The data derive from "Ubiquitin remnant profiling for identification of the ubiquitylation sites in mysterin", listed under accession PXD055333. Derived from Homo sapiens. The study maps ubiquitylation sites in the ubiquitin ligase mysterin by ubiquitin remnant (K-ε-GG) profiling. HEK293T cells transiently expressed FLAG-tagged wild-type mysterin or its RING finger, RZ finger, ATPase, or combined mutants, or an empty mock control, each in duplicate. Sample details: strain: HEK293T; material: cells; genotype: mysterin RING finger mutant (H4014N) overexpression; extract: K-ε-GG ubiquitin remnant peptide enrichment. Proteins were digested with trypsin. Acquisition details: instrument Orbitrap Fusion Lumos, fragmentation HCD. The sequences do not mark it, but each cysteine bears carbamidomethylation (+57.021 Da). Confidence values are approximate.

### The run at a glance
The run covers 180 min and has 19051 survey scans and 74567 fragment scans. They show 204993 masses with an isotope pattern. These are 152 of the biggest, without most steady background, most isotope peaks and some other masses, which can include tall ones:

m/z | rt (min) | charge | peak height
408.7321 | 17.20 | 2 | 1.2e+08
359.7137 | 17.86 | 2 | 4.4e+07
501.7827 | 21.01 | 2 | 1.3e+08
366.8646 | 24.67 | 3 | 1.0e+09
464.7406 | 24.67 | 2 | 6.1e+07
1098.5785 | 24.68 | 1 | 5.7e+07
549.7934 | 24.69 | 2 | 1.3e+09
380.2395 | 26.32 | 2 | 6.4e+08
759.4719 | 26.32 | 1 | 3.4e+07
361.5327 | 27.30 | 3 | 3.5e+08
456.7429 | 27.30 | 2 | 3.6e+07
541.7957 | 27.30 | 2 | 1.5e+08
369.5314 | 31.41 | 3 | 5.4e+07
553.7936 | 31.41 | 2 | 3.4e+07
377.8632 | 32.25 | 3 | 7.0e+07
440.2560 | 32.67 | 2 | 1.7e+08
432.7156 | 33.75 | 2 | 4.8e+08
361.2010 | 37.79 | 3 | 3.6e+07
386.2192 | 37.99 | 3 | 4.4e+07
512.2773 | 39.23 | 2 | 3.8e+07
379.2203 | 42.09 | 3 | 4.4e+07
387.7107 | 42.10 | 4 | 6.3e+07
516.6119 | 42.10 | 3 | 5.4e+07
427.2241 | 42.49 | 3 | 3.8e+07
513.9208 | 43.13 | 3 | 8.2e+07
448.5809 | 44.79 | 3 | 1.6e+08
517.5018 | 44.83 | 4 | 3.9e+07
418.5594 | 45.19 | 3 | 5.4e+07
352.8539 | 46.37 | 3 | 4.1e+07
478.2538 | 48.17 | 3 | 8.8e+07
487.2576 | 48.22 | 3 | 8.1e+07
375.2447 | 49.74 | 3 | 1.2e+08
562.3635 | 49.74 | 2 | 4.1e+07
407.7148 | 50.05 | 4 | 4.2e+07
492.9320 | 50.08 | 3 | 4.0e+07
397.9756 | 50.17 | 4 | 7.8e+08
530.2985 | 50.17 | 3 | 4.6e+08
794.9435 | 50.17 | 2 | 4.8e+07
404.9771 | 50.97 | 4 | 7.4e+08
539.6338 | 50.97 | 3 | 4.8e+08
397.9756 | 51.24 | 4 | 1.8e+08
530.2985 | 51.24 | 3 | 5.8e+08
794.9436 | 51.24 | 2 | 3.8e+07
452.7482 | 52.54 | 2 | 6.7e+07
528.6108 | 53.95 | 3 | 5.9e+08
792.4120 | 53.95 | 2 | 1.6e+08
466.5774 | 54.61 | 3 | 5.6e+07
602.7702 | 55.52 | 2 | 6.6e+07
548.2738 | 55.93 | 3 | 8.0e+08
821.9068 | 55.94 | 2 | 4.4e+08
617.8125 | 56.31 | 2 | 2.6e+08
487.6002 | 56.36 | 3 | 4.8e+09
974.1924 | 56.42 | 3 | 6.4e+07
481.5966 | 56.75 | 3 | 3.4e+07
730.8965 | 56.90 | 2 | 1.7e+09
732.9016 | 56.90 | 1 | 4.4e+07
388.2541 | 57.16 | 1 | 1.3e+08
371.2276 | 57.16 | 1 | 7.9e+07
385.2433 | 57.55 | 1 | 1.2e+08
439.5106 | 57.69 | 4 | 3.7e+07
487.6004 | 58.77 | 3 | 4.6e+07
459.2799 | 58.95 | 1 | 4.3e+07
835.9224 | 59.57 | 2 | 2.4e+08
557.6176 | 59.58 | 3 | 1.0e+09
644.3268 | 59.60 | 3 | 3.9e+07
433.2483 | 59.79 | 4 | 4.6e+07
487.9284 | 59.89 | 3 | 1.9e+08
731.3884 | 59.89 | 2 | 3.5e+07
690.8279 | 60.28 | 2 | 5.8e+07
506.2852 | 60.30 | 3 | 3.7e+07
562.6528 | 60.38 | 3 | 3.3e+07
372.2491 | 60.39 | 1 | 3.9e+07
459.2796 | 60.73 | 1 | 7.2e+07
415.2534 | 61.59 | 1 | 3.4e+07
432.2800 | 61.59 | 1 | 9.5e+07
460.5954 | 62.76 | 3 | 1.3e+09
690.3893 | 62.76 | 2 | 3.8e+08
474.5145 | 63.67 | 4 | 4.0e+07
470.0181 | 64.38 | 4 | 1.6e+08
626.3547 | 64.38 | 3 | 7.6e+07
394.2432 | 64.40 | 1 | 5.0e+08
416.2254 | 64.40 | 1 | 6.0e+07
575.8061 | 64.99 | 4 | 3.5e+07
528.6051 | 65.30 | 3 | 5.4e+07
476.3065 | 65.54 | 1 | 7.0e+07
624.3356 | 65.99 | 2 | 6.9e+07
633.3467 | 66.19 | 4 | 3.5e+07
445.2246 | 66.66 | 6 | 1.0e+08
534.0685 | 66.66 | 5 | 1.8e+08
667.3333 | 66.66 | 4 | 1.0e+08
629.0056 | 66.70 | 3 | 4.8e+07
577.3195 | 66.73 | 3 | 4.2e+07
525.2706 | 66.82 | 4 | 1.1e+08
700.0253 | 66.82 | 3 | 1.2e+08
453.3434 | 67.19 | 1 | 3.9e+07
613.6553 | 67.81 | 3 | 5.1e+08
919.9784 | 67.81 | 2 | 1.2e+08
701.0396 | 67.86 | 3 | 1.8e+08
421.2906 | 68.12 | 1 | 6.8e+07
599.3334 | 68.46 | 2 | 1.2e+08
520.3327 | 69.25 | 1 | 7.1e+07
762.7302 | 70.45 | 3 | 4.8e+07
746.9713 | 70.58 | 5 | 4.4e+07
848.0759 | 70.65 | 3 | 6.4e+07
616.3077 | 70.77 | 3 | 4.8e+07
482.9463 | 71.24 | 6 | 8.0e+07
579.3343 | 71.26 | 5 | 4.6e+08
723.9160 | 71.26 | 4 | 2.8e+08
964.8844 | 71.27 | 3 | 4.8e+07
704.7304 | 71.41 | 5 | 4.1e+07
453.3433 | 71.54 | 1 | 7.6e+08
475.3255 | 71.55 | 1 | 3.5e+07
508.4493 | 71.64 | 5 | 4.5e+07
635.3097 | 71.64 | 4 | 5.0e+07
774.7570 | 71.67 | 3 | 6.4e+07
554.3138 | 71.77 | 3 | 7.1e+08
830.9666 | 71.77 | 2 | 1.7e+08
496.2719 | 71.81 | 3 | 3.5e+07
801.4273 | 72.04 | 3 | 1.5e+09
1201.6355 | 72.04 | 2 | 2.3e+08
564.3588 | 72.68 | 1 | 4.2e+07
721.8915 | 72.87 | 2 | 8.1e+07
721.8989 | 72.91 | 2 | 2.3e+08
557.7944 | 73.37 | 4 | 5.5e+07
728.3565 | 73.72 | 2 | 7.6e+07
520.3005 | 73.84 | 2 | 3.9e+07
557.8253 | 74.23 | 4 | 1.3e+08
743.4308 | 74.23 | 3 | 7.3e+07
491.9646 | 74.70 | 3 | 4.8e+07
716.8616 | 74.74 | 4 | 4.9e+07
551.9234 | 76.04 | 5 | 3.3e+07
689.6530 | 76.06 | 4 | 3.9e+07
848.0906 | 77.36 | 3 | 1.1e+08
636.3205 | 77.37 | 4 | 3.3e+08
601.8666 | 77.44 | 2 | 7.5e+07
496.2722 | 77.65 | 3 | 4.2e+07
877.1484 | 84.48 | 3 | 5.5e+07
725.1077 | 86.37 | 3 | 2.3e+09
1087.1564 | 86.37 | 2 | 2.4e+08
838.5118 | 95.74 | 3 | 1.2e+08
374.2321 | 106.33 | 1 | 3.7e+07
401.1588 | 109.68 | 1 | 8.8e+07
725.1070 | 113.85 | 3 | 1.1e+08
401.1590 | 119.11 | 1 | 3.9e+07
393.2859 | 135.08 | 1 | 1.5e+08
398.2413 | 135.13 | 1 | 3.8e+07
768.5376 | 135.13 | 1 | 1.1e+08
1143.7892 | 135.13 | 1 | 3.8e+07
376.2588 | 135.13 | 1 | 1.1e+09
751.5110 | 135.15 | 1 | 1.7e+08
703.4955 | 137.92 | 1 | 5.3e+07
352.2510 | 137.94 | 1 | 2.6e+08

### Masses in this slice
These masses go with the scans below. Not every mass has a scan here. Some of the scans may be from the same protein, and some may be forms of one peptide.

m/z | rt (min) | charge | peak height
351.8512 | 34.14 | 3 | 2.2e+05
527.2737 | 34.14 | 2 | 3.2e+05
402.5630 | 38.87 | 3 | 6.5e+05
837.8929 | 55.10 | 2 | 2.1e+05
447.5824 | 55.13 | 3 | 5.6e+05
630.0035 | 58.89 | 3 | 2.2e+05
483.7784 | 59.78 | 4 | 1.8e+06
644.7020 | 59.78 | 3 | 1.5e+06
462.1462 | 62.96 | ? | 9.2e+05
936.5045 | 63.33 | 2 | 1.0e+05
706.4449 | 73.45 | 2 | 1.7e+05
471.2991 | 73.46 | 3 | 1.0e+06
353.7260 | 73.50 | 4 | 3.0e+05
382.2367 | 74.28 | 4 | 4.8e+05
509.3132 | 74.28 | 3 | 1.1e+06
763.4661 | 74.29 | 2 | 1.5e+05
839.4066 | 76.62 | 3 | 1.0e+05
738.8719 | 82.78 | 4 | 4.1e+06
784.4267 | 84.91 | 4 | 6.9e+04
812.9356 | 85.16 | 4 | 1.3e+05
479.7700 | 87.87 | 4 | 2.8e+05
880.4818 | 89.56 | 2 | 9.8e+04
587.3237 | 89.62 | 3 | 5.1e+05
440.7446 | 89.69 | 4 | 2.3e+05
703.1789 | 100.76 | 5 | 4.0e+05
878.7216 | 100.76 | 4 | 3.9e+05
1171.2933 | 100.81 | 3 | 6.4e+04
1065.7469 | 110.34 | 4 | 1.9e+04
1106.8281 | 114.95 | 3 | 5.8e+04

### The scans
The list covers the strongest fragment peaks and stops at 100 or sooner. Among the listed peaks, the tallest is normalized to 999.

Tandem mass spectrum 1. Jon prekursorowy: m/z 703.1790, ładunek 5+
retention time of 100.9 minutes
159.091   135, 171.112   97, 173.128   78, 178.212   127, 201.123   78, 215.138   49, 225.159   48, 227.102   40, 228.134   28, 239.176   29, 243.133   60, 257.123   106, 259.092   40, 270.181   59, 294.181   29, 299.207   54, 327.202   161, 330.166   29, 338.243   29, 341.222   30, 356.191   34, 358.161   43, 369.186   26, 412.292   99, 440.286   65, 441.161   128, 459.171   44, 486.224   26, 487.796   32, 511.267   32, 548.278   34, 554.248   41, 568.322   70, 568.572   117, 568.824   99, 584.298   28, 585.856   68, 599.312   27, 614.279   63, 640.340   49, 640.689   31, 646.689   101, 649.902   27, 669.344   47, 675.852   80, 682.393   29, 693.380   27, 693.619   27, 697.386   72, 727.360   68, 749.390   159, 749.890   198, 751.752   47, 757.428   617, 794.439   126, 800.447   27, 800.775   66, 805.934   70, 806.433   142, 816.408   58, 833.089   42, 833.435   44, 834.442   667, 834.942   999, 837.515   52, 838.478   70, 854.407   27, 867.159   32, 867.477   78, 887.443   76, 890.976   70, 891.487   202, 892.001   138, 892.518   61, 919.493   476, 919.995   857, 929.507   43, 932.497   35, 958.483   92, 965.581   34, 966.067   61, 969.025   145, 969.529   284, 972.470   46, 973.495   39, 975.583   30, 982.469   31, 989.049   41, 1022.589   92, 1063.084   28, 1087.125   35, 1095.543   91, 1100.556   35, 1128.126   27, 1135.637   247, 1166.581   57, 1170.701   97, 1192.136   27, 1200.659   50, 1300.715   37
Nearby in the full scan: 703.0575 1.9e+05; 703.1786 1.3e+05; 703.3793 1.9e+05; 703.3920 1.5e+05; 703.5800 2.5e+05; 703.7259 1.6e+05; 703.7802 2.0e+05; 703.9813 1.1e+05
Peak annotations: {"y2 +FK": 294.181, "y7": 837.515, "y8²⁺ +H": 487.796, "y10 +PV": 1170.701, "y10²⁺": 585.856, "y11²⁺ +K": 649.902, "y15²⁺": 965.581, "y16²⁺ +N": 1022.589, "y17²⁺ +E": 1087.125, "y18²⁺ +P": 1135.637, "y18³⁺": 757.428, "y19³⁺ +E": 800.447, "y21³⁺ +SL": 867.159, "b3 +GAQ": 257.123, "b4 +V": 356.191, "b6 +EE": 614.279, "b7 +I": 727.360, "b9-H2O": 982.469, "b10-H2O": 1095.543, "immonium W": 159.091, "y19³⁺ iso1": 800.775}
Possible sequences:
1. GAQVEEIWSLEPENFEK[GG]LKPVHGLIFLFK (probable)
2. GAQVEEIWSLEPENFEKLK[GG]PVHGLIFLFK (unlikely)
Positional isomers that this scan does not fully resolve.
Protein: Ubiquitin carboxyl-terminal hydrolase isozyme L5 (UCHL5, Q9Y5K5)
Another precursor seems to contribute: GLVGIGLFALAHAAFSAAQHR (3+), giving b2 171.112, b3 270.181, b4 327.202, b5 440.286, y6 669.344, y7 816.408, y8 887.443, y9 958.483, y11 1166.581

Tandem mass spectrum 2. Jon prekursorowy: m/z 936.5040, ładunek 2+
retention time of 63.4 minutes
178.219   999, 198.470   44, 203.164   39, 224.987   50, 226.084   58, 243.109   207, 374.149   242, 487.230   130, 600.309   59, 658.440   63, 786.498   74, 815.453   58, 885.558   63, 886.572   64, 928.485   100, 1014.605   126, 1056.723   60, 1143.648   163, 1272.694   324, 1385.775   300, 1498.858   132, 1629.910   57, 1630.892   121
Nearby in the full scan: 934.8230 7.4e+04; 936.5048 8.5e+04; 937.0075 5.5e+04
Peak annotations: {"y4": 658.440, "y5 +Q": 786.498, "y6 +V": 885.558, "y7 +E": 1014.605, "y8 +E": 1143.648, "y9 +E": 1272.694, "y10 +I": 1385.775, "y11 +L": 1498.858, "y12 +M": 1629.910, "y12²⁺": 815.453, "b2 +NQ": 243.109, "b3 +M": 374.149, "b4 +L": 487.230, "b2-NH3": 226.084}
Possible sequences:
1. NQMLIEEEVQKLK[GG]R (possible)
2. NQMLIEEEVQK[GG]LKR (possible)
Positional isomers that this scan does not fully resolve.
Protein: Ubiquitin carboxyl-terminal hydrolase isozyme L5 (UCHL5, Q9Y5K5)

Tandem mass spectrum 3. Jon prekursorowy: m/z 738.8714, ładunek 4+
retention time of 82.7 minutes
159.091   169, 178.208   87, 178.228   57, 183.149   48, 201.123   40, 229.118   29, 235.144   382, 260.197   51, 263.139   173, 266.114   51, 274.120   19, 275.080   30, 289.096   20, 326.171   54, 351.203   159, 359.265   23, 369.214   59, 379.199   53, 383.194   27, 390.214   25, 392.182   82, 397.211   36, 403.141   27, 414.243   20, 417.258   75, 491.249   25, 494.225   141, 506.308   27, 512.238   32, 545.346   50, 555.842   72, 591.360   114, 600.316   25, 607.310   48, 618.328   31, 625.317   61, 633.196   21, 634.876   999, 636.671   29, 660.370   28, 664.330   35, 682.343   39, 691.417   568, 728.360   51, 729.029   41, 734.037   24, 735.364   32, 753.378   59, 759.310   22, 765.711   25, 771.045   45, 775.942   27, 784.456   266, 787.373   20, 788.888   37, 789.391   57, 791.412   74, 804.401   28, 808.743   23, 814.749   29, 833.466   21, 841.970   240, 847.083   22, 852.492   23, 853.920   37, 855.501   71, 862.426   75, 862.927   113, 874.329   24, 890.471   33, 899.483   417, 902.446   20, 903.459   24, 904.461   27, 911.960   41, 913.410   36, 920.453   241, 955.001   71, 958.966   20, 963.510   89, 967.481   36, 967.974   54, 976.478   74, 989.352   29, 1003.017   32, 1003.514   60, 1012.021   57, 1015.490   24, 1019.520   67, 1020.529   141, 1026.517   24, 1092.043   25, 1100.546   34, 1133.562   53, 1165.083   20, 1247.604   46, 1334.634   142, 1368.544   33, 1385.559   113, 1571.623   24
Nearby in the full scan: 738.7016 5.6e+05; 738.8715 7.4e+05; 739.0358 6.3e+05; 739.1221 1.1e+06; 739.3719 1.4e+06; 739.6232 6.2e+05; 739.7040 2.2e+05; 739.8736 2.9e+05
Peak annotations: {"y2 +K[GG]R": 417.258, "y6": 855.501, "y7²⁺ +R": 506.308, "y8²⁺ +V": 555.842, "y9²⁺ +A": 591.360, "y10²⁺ +S": 634.876, "y11²⁺ +I": 691.417, "y12²⁺ +W": 784.456, "y13²⁺ +D": 841.970, "y14²⁺ +D": 899.483, "y15²⁺ +Q": 963.510, "y16²⁺ +N": 1020.529, "y17²⁺ +C": 1100.546, "y17³⁺": 734.037, "y22³⁺": 890.471, "b4": 397.211, "b5 +D": 512.238, "b6 +L": 625.317, "b7 +G": 682.343, "b8 +A": 753.378, "b9 +C": 913.410, "b13": 1385.559, "b14 +W": 1571.623, "y12-NH3²⁺": 775.942, "y13-NH3²⁺": 833.466, "y15-NH3²⁺": 955.001, "y16-NH3²⁺": 1012.021, "y17-NH3²⁺": 1092.043, "b3-H2O": 266.114, "b4-H2O": 379.199, "b5-H2O": 494.225, "b6-H2O": 607.310, "b7-H2O": 664.330, "b8-H2O": 735.364, "b13-NH3": 1368.544, "a4": 369.214, "int IS": 201.123, "int ID": 229.118, "int CN": 275.080, "int GAC": 289.096, "int PID": 326.171, "int GPID": 383.194, "int CNQ": 403.141, "int SAVR": 414.243, "immonium W": 159.091}
Possible sequences:
1. EGPIDLGACNQDDWISAVRPVIEK[GG]R (confident)
Protein: Ubiquitin carboxyl-terminal hydrolase isozyme L5 (UCHL5, Q9Y5K5)

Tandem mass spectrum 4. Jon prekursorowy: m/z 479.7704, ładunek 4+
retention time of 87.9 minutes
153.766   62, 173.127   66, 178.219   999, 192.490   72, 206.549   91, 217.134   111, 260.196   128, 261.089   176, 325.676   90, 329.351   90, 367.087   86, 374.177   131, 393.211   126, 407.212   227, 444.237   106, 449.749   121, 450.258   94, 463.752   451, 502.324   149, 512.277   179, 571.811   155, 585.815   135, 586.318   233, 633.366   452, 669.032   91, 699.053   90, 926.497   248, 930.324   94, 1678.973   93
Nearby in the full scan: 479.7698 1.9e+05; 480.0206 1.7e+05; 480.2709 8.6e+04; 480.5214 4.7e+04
Peak annotations: {"y2 +LK": 260.196, "y4 +EL": 502.324, "y5 +M": 633.366, "b4²⁺": 325.676, "b5²⁺ +Y": 407.212, "b6 +L": 926.497, "b6²⁺": 463.752, "b7²⁺ +P": 512.277, "b8²⁺ +F": 585.815, "int ME": 261.089, "int IME": 374.177}
Possible sequences:
1. RK[GG]HNYLPFIMELLK (confident)
Protein: Ubiquitin carboxyl-terminal hydrolase isozyme L5 (UCHL5, Q9Y5K5)

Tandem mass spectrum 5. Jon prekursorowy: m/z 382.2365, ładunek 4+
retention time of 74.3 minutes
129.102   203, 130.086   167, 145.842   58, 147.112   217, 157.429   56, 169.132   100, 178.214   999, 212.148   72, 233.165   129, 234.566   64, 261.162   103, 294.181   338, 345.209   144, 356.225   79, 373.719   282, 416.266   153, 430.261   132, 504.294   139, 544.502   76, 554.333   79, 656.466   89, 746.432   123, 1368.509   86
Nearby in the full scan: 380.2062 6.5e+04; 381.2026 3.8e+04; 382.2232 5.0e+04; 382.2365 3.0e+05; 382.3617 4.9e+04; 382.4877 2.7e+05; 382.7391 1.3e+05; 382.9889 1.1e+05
Peak annotations: {"y1 +K": 147.112, "y2 +F": 294.181, "y4 +FL": 554.333, "b2 +LK[GG]": 356.225, "b5²⁺ +PVH": 345.209, "b6 +G": 746.432, "b6²⁺": 373.719, "b7²⁺ +L": 430.261, "y1-H2O": 129.102, "y1-NH3": 130.086, "int IF-CO": 233.165, "int IF": 261.162, "int PVHGL": 504.294}
Possible sequences:
1. LK[GG]PVHGLIFLFK (confident)
Protein: Ubiquitin carboxyl-terminal hydrolase isozyme L5 (UCHL5, Q9Y5K5)

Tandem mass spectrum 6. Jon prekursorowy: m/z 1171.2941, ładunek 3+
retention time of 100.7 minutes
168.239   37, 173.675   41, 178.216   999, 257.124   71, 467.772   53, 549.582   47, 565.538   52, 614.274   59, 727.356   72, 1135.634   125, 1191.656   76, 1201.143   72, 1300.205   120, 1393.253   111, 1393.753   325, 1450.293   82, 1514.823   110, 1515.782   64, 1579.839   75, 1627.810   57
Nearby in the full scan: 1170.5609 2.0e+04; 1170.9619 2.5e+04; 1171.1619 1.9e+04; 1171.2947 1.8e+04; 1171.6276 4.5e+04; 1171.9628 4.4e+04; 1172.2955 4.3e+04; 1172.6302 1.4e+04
Peak annotations: {"y18²⁺": 1135.634, "y21²⁺ +SLE": 1300.205, "y22²⁺ +W": 1393.253, "b3 +GAQ": 257.124, "b6 +VEE": 614.274, "b7 +I": 727.356, "y22²⁺ iso1": 1393.753}
Possible sequences:
1. GAQVEEIWSLEPENFEKLK[GG]PVHGLIFLFK (unlikely)
2. GAQVEEIWSLEPENFEK[GG]LKPVHGLIFLFK (unlikely)
Positional isomers that this scan does not fully resolve.
Protein: Ubiquitin carboxyl-terminal hydrolase isozyme L5 (UCHL5, Q9Y5K5), if the peptide is right

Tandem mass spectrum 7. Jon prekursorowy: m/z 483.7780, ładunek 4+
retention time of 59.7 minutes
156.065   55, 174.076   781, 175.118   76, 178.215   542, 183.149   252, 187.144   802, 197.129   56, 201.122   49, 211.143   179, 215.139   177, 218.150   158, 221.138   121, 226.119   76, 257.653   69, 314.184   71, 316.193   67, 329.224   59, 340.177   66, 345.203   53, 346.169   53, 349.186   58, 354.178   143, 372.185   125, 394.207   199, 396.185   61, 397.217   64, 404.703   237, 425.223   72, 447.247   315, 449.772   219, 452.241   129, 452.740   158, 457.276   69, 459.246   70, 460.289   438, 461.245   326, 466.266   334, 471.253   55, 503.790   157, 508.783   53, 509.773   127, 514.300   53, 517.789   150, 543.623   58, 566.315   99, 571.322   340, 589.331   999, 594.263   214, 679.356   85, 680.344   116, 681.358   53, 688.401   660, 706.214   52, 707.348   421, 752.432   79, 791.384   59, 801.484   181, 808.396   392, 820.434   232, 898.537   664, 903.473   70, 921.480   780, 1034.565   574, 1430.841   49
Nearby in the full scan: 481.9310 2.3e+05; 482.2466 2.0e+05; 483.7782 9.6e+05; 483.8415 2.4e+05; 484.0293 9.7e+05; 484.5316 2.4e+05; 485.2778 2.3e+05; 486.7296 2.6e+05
Peak annotations: {"y2 +AK": 218.150, "y3 +K[GG]": 460.289, "y4 +E": 589.331, "y5 +V": 688.401, "y6 +L": 801.484, "y7 +P": 898.537, "y7²⁺": 449.772, "b2 +TL": 215.139, "b6": 680.344, "b7 +Q": 808.396, "b7²⁺": 404.703, "b8 +L": 921.480, "b8²⁺": 461.245, "b9 +I": 1034.565, "b9²⁺": 517.789, "b10²⁺ +P": 566.315, "y2-NH3": 201.122, "y4-H2O": 571.322, "b2-H2O": 197.129, "b7-NH3²⁺": 396.185, "b8-H2O": 903.473, "b8-H2O²⁺": 452.241, "b9-H2O²⁺": 508.783, "a2": 187.144, "int IP-CO": 183.149, "int IP": 211.143, "int K[GG]A": 314.184, "int EK[GG]-H2O": 354.178, "int EK[GG]": 372.185, "int PLVEK[GG]A": 752.432}
Possible sequences:
1. TLAEHQQLIPLVEK[GG]AK (confident)
Protein: Ubiquitin carboxyl-terminal hydrolase isozyme L5 (UCHL5, Q9Y5K5)

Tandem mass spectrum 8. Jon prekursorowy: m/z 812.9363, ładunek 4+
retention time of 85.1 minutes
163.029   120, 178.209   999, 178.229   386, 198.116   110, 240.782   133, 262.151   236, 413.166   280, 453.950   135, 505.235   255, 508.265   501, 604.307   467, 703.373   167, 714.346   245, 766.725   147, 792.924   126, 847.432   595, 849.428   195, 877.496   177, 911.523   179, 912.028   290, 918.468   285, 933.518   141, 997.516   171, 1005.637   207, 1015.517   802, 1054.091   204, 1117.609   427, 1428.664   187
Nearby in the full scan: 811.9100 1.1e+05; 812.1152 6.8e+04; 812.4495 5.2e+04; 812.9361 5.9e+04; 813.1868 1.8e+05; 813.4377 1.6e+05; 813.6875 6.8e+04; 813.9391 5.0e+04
Peak annotations: {"y2 +SR": 262.151, "y4 +QD": 505.235, "y5 +V": 604.307, "y6 +V": 703.373, "y8 +GS": 847.432, "y9 +A": 918.468, "y10 +P": 1015.517, "y10²⁺": 508.265, "y14²⁺": 714.346, "b9": 1005.637, "b14²⁺": 911.523, "b18²⁺": 1117.609, "y10-H2O": 997.516, "int PGEE": 413.166, "b14²⁺ iso1": 912.028}
Possible sequences:
1. LKPVHGLIFLFK[GG]WQPGEEPAGSVVQDSR (likely)
2. LK[GG]PVHGLIFLFKWQPGEEPAGSVVQDSR (unlikely)
Positional isomers that this scan does not fully resolve.
Protein: Ubiquitin carboxyl-terminal hydrolase isozyme L5 (UCHL5, Q9Y5K5)

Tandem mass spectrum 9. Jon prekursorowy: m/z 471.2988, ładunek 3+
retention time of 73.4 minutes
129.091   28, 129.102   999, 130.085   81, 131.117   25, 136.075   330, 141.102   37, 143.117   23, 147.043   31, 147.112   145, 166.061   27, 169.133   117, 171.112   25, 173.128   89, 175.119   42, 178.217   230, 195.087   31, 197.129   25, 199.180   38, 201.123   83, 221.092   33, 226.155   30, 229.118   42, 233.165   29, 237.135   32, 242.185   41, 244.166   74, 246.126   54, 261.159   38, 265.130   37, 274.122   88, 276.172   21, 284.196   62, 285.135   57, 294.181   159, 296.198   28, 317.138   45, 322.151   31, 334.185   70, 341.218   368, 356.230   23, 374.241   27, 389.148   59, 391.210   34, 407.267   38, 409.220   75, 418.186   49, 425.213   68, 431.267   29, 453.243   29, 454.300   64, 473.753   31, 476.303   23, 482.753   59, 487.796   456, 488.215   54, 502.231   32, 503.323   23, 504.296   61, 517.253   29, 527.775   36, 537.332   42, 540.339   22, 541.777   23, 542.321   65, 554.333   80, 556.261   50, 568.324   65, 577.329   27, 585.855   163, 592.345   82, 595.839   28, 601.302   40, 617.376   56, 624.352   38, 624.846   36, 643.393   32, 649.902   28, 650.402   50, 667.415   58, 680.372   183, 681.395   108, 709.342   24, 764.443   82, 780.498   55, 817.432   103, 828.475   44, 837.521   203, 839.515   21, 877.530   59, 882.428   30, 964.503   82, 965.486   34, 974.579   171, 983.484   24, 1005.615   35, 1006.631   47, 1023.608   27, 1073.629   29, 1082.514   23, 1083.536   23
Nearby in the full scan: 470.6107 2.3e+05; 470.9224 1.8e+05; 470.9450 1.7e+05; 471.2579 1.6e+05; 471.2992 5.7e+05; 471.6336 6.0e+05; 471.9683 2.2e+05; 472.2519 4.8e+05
Against scan 5, this peptide measures about 114.04 Da lighter. The peaks in common include scan 5's y1, y2 and y4. Moved by the same mass: that scan's b2 to 242.185.
Peak annotations: {"y1 +K": 147.112, "y2 +F": 294.181, "y3 +L": 407.267, "y4 +F": 554.333, "y5 +I": 667.415, "y6 +L": 780.498, "y7 +G": 837.521, "y8 +H": 974.579, "y8²⁺": 487.796, "y9²⁺ +V": 537.332, "y10²⁺ +P": 585.855, "y11²⁺ +K": 649.902, "b2 +LK": 242.185, "b9": 1005.615, "b9²⁺": 503.323, "y1-H2O": 129.102, "y1-NH3": 130.085, "y2-H2O": 276.172, "y5-NH3": 650.402, "int GLI": 284.196, "int PVH": 334.185, "int LIF": 374.241, "int PVHG": 391.210, "int GLIF": 431.267, "int PVHGL": 504.296, "int PVHGLI": 617.376}
Possible sequences:
1. LKPVHGLIFLFK (confident)
Protein: Ubiquitin carboxyl-terminal hydrolase isozyme L5 (UCHL5, Q9Y5K5)

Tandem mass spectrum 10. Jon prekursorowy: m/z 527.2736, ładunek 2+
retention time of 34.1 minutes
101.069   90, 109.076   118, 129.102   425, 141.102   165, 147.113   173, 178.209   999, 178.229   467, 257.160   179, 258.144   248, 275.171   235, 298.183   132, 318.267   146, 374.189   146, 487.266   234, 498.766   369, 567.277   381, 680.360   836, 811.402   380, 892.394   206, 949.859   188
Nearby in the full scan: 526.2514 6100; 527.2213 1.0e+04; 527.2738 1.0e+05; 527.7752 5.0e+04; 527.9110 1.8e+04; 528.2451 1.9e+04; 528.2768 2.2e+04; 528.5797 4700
Peak annotations: {"y1 +K": 147.113, "y2 +Q": 275.171, "y4 +YE": 567.277, "y5 +I": 680.360, "y6 +M": 811.402, "b2 +K[GG]M": 374.189, "b3 +I": 487.266, "y1-H2O": 129.102, "y2-H2O": 257.160, "y2-NH3": 258.144, "immonium Q": 101.069}
Possible sequences:
1. K[GG]MIYEQK (confident)
Protein: Ubiquitin carboxyl-terminal hydrolase isozyme L5 (UCHL5, Q9Y5K5)

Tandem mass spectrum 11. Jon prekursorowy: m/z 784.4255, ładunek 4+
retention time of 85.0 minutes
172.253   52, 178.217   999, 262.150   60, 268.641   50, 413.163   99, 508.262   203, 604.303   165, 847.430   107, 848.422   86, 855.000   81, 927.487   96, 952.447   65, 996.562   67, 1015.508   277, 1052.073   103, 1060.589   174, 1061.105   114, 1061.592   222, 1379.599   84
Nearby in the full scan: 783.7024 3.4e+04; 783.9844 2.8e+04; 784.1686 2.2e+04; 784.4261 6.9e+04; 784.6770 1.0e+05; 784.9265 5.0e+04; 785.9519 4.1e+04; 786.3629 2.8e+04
Peak annotations: {"y2 +SR": 262.150, "y5 +VQD": 604.303, "y8 +GSV": 847.430, "y10 +PA": 1015.508, "y10²⁺": 508.262, "b18²⁺": 1060.589, "b18-NH3²⁺": 1052.073, "int PGEE": 413.163}
Possible sequences:
1. LKPVHGLIFLFKWQPGEEPAGSVVQDSR (possible)
Protein: Ubiquitin carboxyl-terminal hydrolase isozyme L5 (UCHL5, Q9Y5K5), if the peptide is right

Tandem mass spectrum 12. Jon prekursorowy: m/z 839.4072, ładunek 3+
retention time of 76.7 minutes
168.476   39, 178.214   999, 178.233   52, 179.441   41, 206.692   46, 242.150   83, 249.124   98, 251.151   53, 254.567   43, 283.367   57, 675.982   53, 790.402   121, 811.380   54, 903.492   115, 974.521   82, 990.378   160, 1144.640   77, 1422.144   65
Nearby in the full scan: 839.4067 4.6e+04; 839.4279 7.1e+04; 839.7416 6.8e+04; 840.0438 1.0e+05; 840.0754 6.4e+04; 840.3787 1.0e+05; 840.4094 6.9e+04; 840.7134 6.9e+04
Peak annotations: {"y7": 790.402, "y8 +L": 903.492, "y9 +A": 974.521, "y11 +GL": 1144.640, "a2": 249.124, "int GLA": 242.150}
Possible sequences:
1. EFSQSFDAAM[Oxidation]K[GG]GLALSNSDVIR (possible)
Protein: Ubiquitin carboxyl-terminal hydrolase isozyme L5 (UCHL5, Q9Y5K5), if the peptide is right

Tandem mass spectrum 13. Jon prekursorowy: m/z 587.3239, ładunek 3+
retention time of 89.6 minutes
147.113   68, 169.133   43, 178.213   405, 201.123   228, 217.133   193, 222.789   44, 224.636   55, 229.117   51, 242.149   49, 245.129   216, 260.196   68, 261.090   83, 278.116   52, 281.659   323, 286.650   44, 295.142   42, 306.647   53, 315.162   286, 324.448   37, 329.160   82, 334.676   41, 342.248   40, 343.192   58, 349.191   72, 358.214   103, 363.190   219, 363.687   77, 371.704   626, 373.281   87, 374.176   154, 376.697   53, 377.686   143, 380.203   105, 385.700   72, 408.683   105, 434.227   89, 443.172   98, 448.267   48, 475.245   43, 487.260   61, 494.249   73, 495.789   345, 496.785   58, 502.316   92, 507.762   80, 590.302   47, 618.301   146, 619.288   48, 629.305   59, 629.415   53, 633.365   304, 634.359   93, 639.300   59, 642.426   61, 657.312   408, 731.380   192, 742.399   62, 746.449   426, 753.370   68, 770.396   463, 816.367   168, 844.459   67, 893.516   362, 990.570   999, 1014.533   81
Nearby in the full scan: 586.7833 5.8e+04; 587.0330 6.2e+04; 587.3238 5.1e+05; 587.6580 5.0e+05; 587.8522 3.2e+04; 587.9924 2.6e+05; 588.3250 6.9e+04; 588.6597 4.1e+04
Relative to scan 4, this peptide measures about 156.10 Da lighter. Recurring here: that scan's y2 and y5. Shifted by that mass, divided by the ion's charge: scan 4's b5²⁺ to 329.160 (b4²⁺ here), b6 to 770.396 (b5 here), b6²⁺ to 385.700 (b5²⁺ here), b7²⁺ to 434.227 (b6²⁺ here), b8²⁺ to 507.762 (b7²⁺ here).
Peak annotations: {"y1 +K": 147.113, "y2 +L": 260.196, "y3 +L": 373.281, "y5 +ME": 633.365, "y6 +I": 746.449, "y7 +F": 893.516, "y8 +P": 990.570, "y8²⁺": 495.789, "b2 +K[GG]H": 380.203, "b3 +N": 494.249, "b4 +Y": 657.312, "b4²⁺": 329.160, "b5 +L": 770.396, "b5²⁺": 385.700, "b6²⁺ +P": 434.227, "b7²⁺ +F": 507.762, "b4-H2O": 639.300, "b5-NH3": 753.370, "b5-H2O²⁺": 376.697, "a5": 742.399, "int PF-CO": 217.133, "int PF": 245.129, "int ME": 261.090, "int NY": 278.116, "int LPF": 358.214, "int IME": 374.176, "int IMEL": 487.260, "int PFIMEL": 731.380}
Possible sequences:
1. K[GG]HNYLPFIMELLK (confident)
Protein: Ubiquitin carboxyl-terminal hydrolase isozyme L5 (UCHL5, Q9Y5K5)

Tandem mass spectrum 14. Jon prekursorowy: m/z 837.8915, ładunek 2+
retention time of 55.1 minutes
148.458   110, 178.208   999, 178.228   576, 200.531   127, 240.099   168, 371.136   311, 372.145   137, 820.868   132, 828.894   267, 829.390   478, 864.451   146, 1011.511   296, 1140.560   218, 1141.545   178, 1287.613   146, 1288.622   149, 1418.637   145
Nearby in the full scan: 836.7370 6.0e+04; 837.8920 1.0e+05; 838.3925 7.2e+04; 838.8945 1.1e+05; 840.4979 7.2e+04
Peak annotations: {"y7": 864.451, "y8 +F": 1011.511, "y9 +E": 1140.560, "y10 +F": 1287.613, "y11 +M": 1418.637, "b2-NH3": 240.099, "b3-NH3": 371.136, "parent-H2O²⁺": 828.894, "parent-NH3²⁺": 829.390, "y10 iso1": 1288.622}
Possible sequences:
1. QQMFEFDTK[GG]TSAK (likely)
2. QQMFEFDTKTSAK[GG] (unlikely)
Positional isomers that this scan does not fully resolve.
Protein: Ubiquitin carboxyl-terminal hydrolase isozyme L5 (UCHL5, Q9Y5K5)

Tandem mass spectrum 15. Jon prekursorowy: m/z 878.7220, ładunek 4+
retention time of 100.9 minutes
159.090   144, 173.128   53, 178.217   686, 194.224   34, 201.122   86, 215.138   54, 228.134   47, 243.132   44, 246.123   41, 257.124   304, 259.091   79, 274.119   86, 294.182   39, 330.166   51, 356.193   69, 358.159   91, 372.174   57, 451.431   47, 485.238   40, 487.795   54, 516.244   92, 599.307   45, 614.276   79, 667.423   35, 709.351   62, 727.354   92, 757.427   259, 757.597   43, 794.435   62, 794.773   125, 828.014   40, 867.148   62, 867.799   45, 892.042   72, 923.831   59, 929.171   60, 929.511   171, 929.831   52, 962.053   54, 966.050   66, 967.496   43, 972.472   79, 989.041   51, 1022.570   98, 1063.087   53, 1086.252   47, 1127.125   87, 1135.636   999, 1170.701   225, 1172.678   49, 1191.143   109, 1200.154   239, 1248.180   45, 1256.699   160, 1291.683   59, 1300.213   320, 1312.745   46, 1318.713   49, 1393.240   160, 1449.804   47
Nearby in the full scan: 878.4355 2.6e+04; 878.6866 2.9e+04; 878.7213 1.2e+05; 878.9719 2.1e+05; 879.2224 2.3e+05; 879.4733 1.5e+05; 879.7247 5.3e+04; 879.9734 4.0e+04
The same neutral mass as scan 1, in a different charge state and at about the same time. Shared peaks include that scan's b6, b7, y2, y8²⁺, y10, y18²⁺, y18³⁺ and y21³⁺.
Peak annotations: {"y2 +FK": 294.182, "y5 +IFL": 667.423, "y8²⁺ +HGL": 487.795, "y10 +PV": 1170.701, "y14²⁺": 892.042, "y18²⁺": 1135.636, "y18³⁺": 757.427, "y19²⁺ +E": 1200.154, "y20²⁺ +L": 1256.699, "y21²⁺ +S": 1300.213, "y21³⁺": 867.148, "y22²⁺ +W": 1393.240, "y22³⁺": 929.171, "y23²⁺ +I": 1449.804, "b3 +GAQ": 257.124, "b4 +V": 356.193, "b5 +E": 485.238, "b6 +E": 614.276, "b7 +I": 727.354, "y18-NH3²⁺": 1127.125, "y19-H2O²⁺": 1191.143, "y20-NH3²⁺": 1248.180, "b7-H2O": 709.351, "int SL-CO": 173.128, "int SL": 201.122, "int EI-CO": 215.138, "int QV": 228.134, "int EI": 243.132, "int WS-CO": 246.123, "int EE": 259.091, "int WS": 274.119, "int SLE": 330.166, "int VEE": 358.159, "int EEI": 372.174, "int EIWS": 516.244, "immonium W": 159.090, "y22³⁺ iso1": 929.511}
Possible sequences:
1. GAQVEEIWSLEPENFEK[GG]LKPVHGLIFLFK (possible)
2. GAQVEEIWSLEPENFEKLK[GG]PVHGLIFLFK (possible)
Positional isomers that this scan does not fully resolve.
Protein: Ubiquitin carboxyl-terminal hydrolase isozyme L5 (UCHL5, Q9Y5K5)

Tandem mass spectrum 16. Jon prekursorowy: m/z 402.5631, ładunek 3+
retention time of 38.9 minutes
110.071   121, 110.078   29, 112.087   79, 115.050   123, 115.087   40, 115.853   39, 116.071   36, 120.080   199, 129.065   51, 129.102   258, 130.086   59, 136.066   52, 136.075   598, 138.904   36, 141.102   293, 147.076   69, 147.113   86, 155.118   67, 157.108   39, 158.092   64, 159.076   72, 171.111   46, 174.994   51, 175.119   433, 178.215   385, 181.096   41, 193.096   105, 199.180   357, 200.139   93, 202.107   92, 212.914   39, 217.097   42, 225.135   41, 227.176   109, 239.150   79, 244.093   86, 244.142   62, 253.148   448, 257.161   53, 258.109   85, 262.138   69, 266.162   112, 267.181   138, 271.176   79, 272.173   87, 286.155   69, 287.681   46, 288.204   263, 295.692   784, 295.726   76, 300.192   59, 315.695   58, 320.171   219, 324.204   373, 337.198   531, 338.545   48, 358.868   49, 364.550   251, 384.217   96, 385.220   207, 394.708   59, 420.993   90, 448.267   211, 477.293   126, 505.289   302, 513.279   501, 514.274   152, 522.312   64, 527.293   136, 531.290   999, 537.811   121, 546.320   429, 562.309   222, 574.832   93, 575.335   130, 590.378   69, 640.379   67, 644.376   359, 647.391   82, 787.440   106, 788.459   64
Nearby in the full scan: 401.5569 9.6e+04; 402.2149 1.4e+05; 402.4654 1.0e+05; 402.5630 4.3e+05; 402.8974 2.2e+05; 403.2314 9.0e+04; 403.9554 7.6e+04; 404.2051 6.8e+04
Peak annotations: {"y1 +R": 175.119, "y2 +I": 288.204, "y4 +EN": 531.290, "y5 +I": 644.376, "b2 +RY": 320.171, "b3 +K[GG]": 562.309, "y1-H2O": 157.108, "y1-NH3": 158.092, "y2-NH3": 271.176, "y3-NH3": 385.220, "y4-H2O": 513.279, "immonium R-NH3": 112.087, "immonium Y": 136.075}
Possible sequences:
1. RYK[GG]IENIR (likely)
Protein: Ubiquitin carboxyl-terminal hydrolase isozyme L5 (UCHL5, Q9Y5K5), if the peptide is right

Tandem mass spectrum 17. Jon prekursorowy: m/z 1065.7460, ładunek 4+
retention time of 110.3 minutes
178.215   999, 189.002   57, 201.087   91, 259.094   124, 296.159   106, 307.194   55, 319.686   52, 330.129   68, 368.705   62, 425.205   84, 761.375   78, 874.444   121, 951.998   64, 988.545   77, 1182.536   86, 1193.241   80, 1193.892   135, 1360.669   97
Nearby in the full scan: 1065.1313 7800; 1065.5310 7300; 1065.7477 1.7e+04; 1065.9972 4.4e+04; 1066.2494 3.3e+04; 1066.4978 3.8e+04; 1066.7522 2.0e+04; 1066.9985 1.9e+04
Peak annotations: {"y6": 761.375, "y7 +I": 874.444, "y11": 1360.669, "y31³⁺": 1193.241, "b3 +[Gln->pyro-Glu]-QLA": 296.159, "b4 +E": 425.205, "int AEE": 330.129}
Possible sequences:
1. [Gln->pyro-Glu]-QLAEEEPMDTDQGNSMLSAIQSEVAK[GG]NQMLIEEEVQK (possible)
Protein: Ubiquitin carboxyl-terminal hydrolase isozyme L5 (UCHL5, Q9Y5K5), if the peptide is right

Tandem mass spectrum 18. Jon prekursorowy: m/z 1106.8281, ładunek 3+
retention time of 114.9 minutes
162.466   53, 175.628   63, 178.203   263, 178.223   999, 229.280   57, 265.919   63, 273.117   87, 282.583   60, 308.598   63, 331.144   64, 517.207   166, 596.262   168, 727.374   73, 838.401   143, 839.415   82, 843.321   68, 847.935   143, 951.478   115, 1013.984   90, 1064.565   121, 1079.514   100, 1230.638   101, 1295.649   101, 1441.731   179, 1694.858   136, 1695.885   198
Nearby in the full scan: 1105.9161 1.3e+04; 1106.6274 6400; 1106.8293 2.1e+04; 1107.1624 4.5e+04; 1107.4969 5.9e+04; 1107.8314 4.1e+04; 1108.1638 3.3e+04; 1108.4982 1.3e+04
Peak annotations: {"y5": 596.262, "y6 +K[GG]": 838.401, "y7 +I": 951.478, "y8 +L": 1064.565, "y11 +FTE": 1441.731, "y14 +PGV": 1694.858, "y14²⁺": 847.935, "b5": 517.207, "y14-NH3²⁺": 839.415, "int TGN": 273.117}
Possible sequences:
1. [Acetyl]-MTGNAGEWCLMESDPGVFTELIK[GG]GFGCR (probable)
Protein: Ubiquitin carboxyl-terminal hydrolase isozyme L5 (UCHL5, Q9Y5K5)

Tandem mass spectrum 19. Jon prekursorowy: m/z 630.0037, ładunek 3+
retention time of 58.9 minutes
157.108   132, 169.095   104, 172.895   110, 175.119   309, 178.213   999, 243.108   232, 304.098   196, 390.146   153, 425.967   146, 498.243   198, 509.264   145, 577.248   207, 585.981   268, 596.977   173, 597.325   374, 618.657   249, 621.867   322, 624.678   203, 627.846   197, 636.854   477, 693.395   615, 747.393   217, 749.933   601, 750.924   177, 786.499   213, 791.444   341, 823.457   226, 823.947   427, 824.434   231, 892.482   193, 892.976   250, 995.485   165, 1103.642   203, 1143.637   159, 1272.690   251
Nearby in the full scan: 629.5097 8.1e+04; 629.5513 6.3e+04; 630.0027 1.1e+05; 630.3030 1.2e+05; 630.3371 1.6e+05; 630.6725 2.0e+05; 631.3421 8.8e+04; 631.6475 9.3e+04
Peak annotations: {"y1 +R": 175.119, "y5": 786.499, "y8 +EEV": 1143.637, "y9 +E": 1272.690, "y9²⁺": 636.854, "y10²⁺ +I": 693.395, "y11²⁺ +L": 749.933, "y12²⁺ +M[Oxidation]": 823.457, "b2 +NQ": 243.108, "b3 +M[Oxidation]": 390.146, "y1-H2O": 157.108, "y9-H2O²⁺": 627.846}
Possible sequences:
1. NQM[Oxidation]LIEEEVQK[GG]LKR (possible)
2. NQM[Oxidation]LIEEEVQKLK[GG]R (possible)
Positional isomers that this scan does not fully resolve.
Protein: Ubiquitin carboxyl-terminal hydrolase isozyme L5 (UCHL5, Q9Y5K5)

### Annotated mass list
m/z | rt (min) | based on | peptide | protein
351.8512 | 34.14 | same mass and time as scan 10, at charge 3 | K[GG]MIYEQK | UCHL5
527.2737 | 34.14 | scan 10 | K[GG]MIYEQK | UCHL5
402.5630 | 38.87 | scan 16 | RYK[GG]IENIR (uncertain) | UCHL5, if the peptide is right
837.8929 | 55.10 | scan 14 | QQMFEFDTK[GG]TSAK (site uncertain) | UCHL5
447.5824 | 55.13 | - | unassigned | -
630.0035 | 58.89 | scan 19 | NQM[Oxidation]LIEEEVQK[GG]LKR (site uncertain) | UCHL5
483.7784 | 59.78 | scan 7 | TLAEHQQLIPLVEK[GG]AK | UCHL5
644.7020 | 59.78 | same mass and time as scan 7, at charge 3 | TLAEHQQLIPLVEK[GG]AK | UCHL5
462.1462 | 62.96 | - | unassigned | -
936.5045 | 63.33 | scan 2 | NQMLIEEEVQKLK[GG]R (site uncertain) | UCHL5
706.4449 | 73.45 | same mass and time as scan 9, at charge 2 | LKPVHGLIFLFK | UCHL5
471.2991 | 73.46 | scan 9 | LKPVHGLIFLFK | UCHL5
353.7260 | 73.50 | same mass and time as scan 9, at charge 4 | LKPVHGLIFLFK | UCHL5
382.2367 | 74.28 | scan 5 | LK[GG]PVHGLIFLFK | UCHL5
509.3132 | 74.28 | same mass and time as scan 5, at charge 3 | LK[GG]PVHGLIFLFK | UCHL5
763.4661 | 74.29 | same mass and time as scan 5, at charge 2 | LK[GG]PVHGLIFLFK | UCHL5
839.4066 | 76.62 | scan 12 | EFSQSFDAAM[Oxidation]K[GG]GLALSNSDVIR (uncertain) | UCHL5, if the peptide is right
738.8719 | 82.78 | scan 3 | EGPIDLGACNQDDWISAVRPVIEK[GG]R | UCHL5
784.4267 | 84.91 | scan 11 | LKPVHGLIFLFKWQPGEEPAGSVVQDSR (uncertain) | UCHL5, if the peptide is right
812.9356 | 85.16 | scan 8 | LKPVHGLIFLFK[GG]WQPGEEPAGSVVQDSR (site uncertain) | UCHL5
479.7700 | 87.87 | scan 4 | RK[GG]HNYLPFIMELLK | UCHL5
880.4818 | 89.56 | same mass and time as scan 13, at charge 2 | K[GG]HNYLPFIMELLK | UCHL5
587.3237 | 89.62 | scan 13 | K[GG]HNYLPFIMELLK | UCHL5
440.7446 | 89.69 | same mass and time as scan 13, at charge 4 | K[GG]HNYLPFIMELLK | UCHL5
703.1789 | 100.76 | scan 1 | GAQVEEIWSLEPENFEK[GG]LKPVHGLIFLFK (site uncertain) | UCHL5
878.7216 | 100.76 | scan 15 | GAQVEEIWSLEPENFEK[GG]LKPVHGLIFLFK (site uncertain) | UCHL5
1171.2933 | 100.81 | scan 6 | GAQVEEIWSLEPENFEKLK[GG]PVHGLIFLFK (only a guess) | UCHL5, if the peptide is right
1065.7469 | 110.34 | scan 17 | [Gln->pyro-Glu]-QLAEEEPMDTDQGNSMLSAIQSEVAK[GG]NQMLIEEEVQK (uncertain) | UCHL5, if the peptide is right
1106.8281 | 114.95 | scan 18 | [Acetyl]-MTGNAGEWCLMESDPGVFTELIK[GG]GFGCR | UCHL5

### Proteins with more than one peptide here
- Scans 1, 2, 3, 4, 5, 7, 8, 9, 10, 13, 14, 15, 18 and 19: 11 peptides of Ubiquitin carboxyl-terminal hydrolase isozyme L5 (UCHL5, Q9Y5K5). These scans cover residues 1-73, 146-158, 183-207, 228-234, 267-280 and 288-317 of its 329 residues. Scans 6, 11, 12, 16 and 17 may belong here too.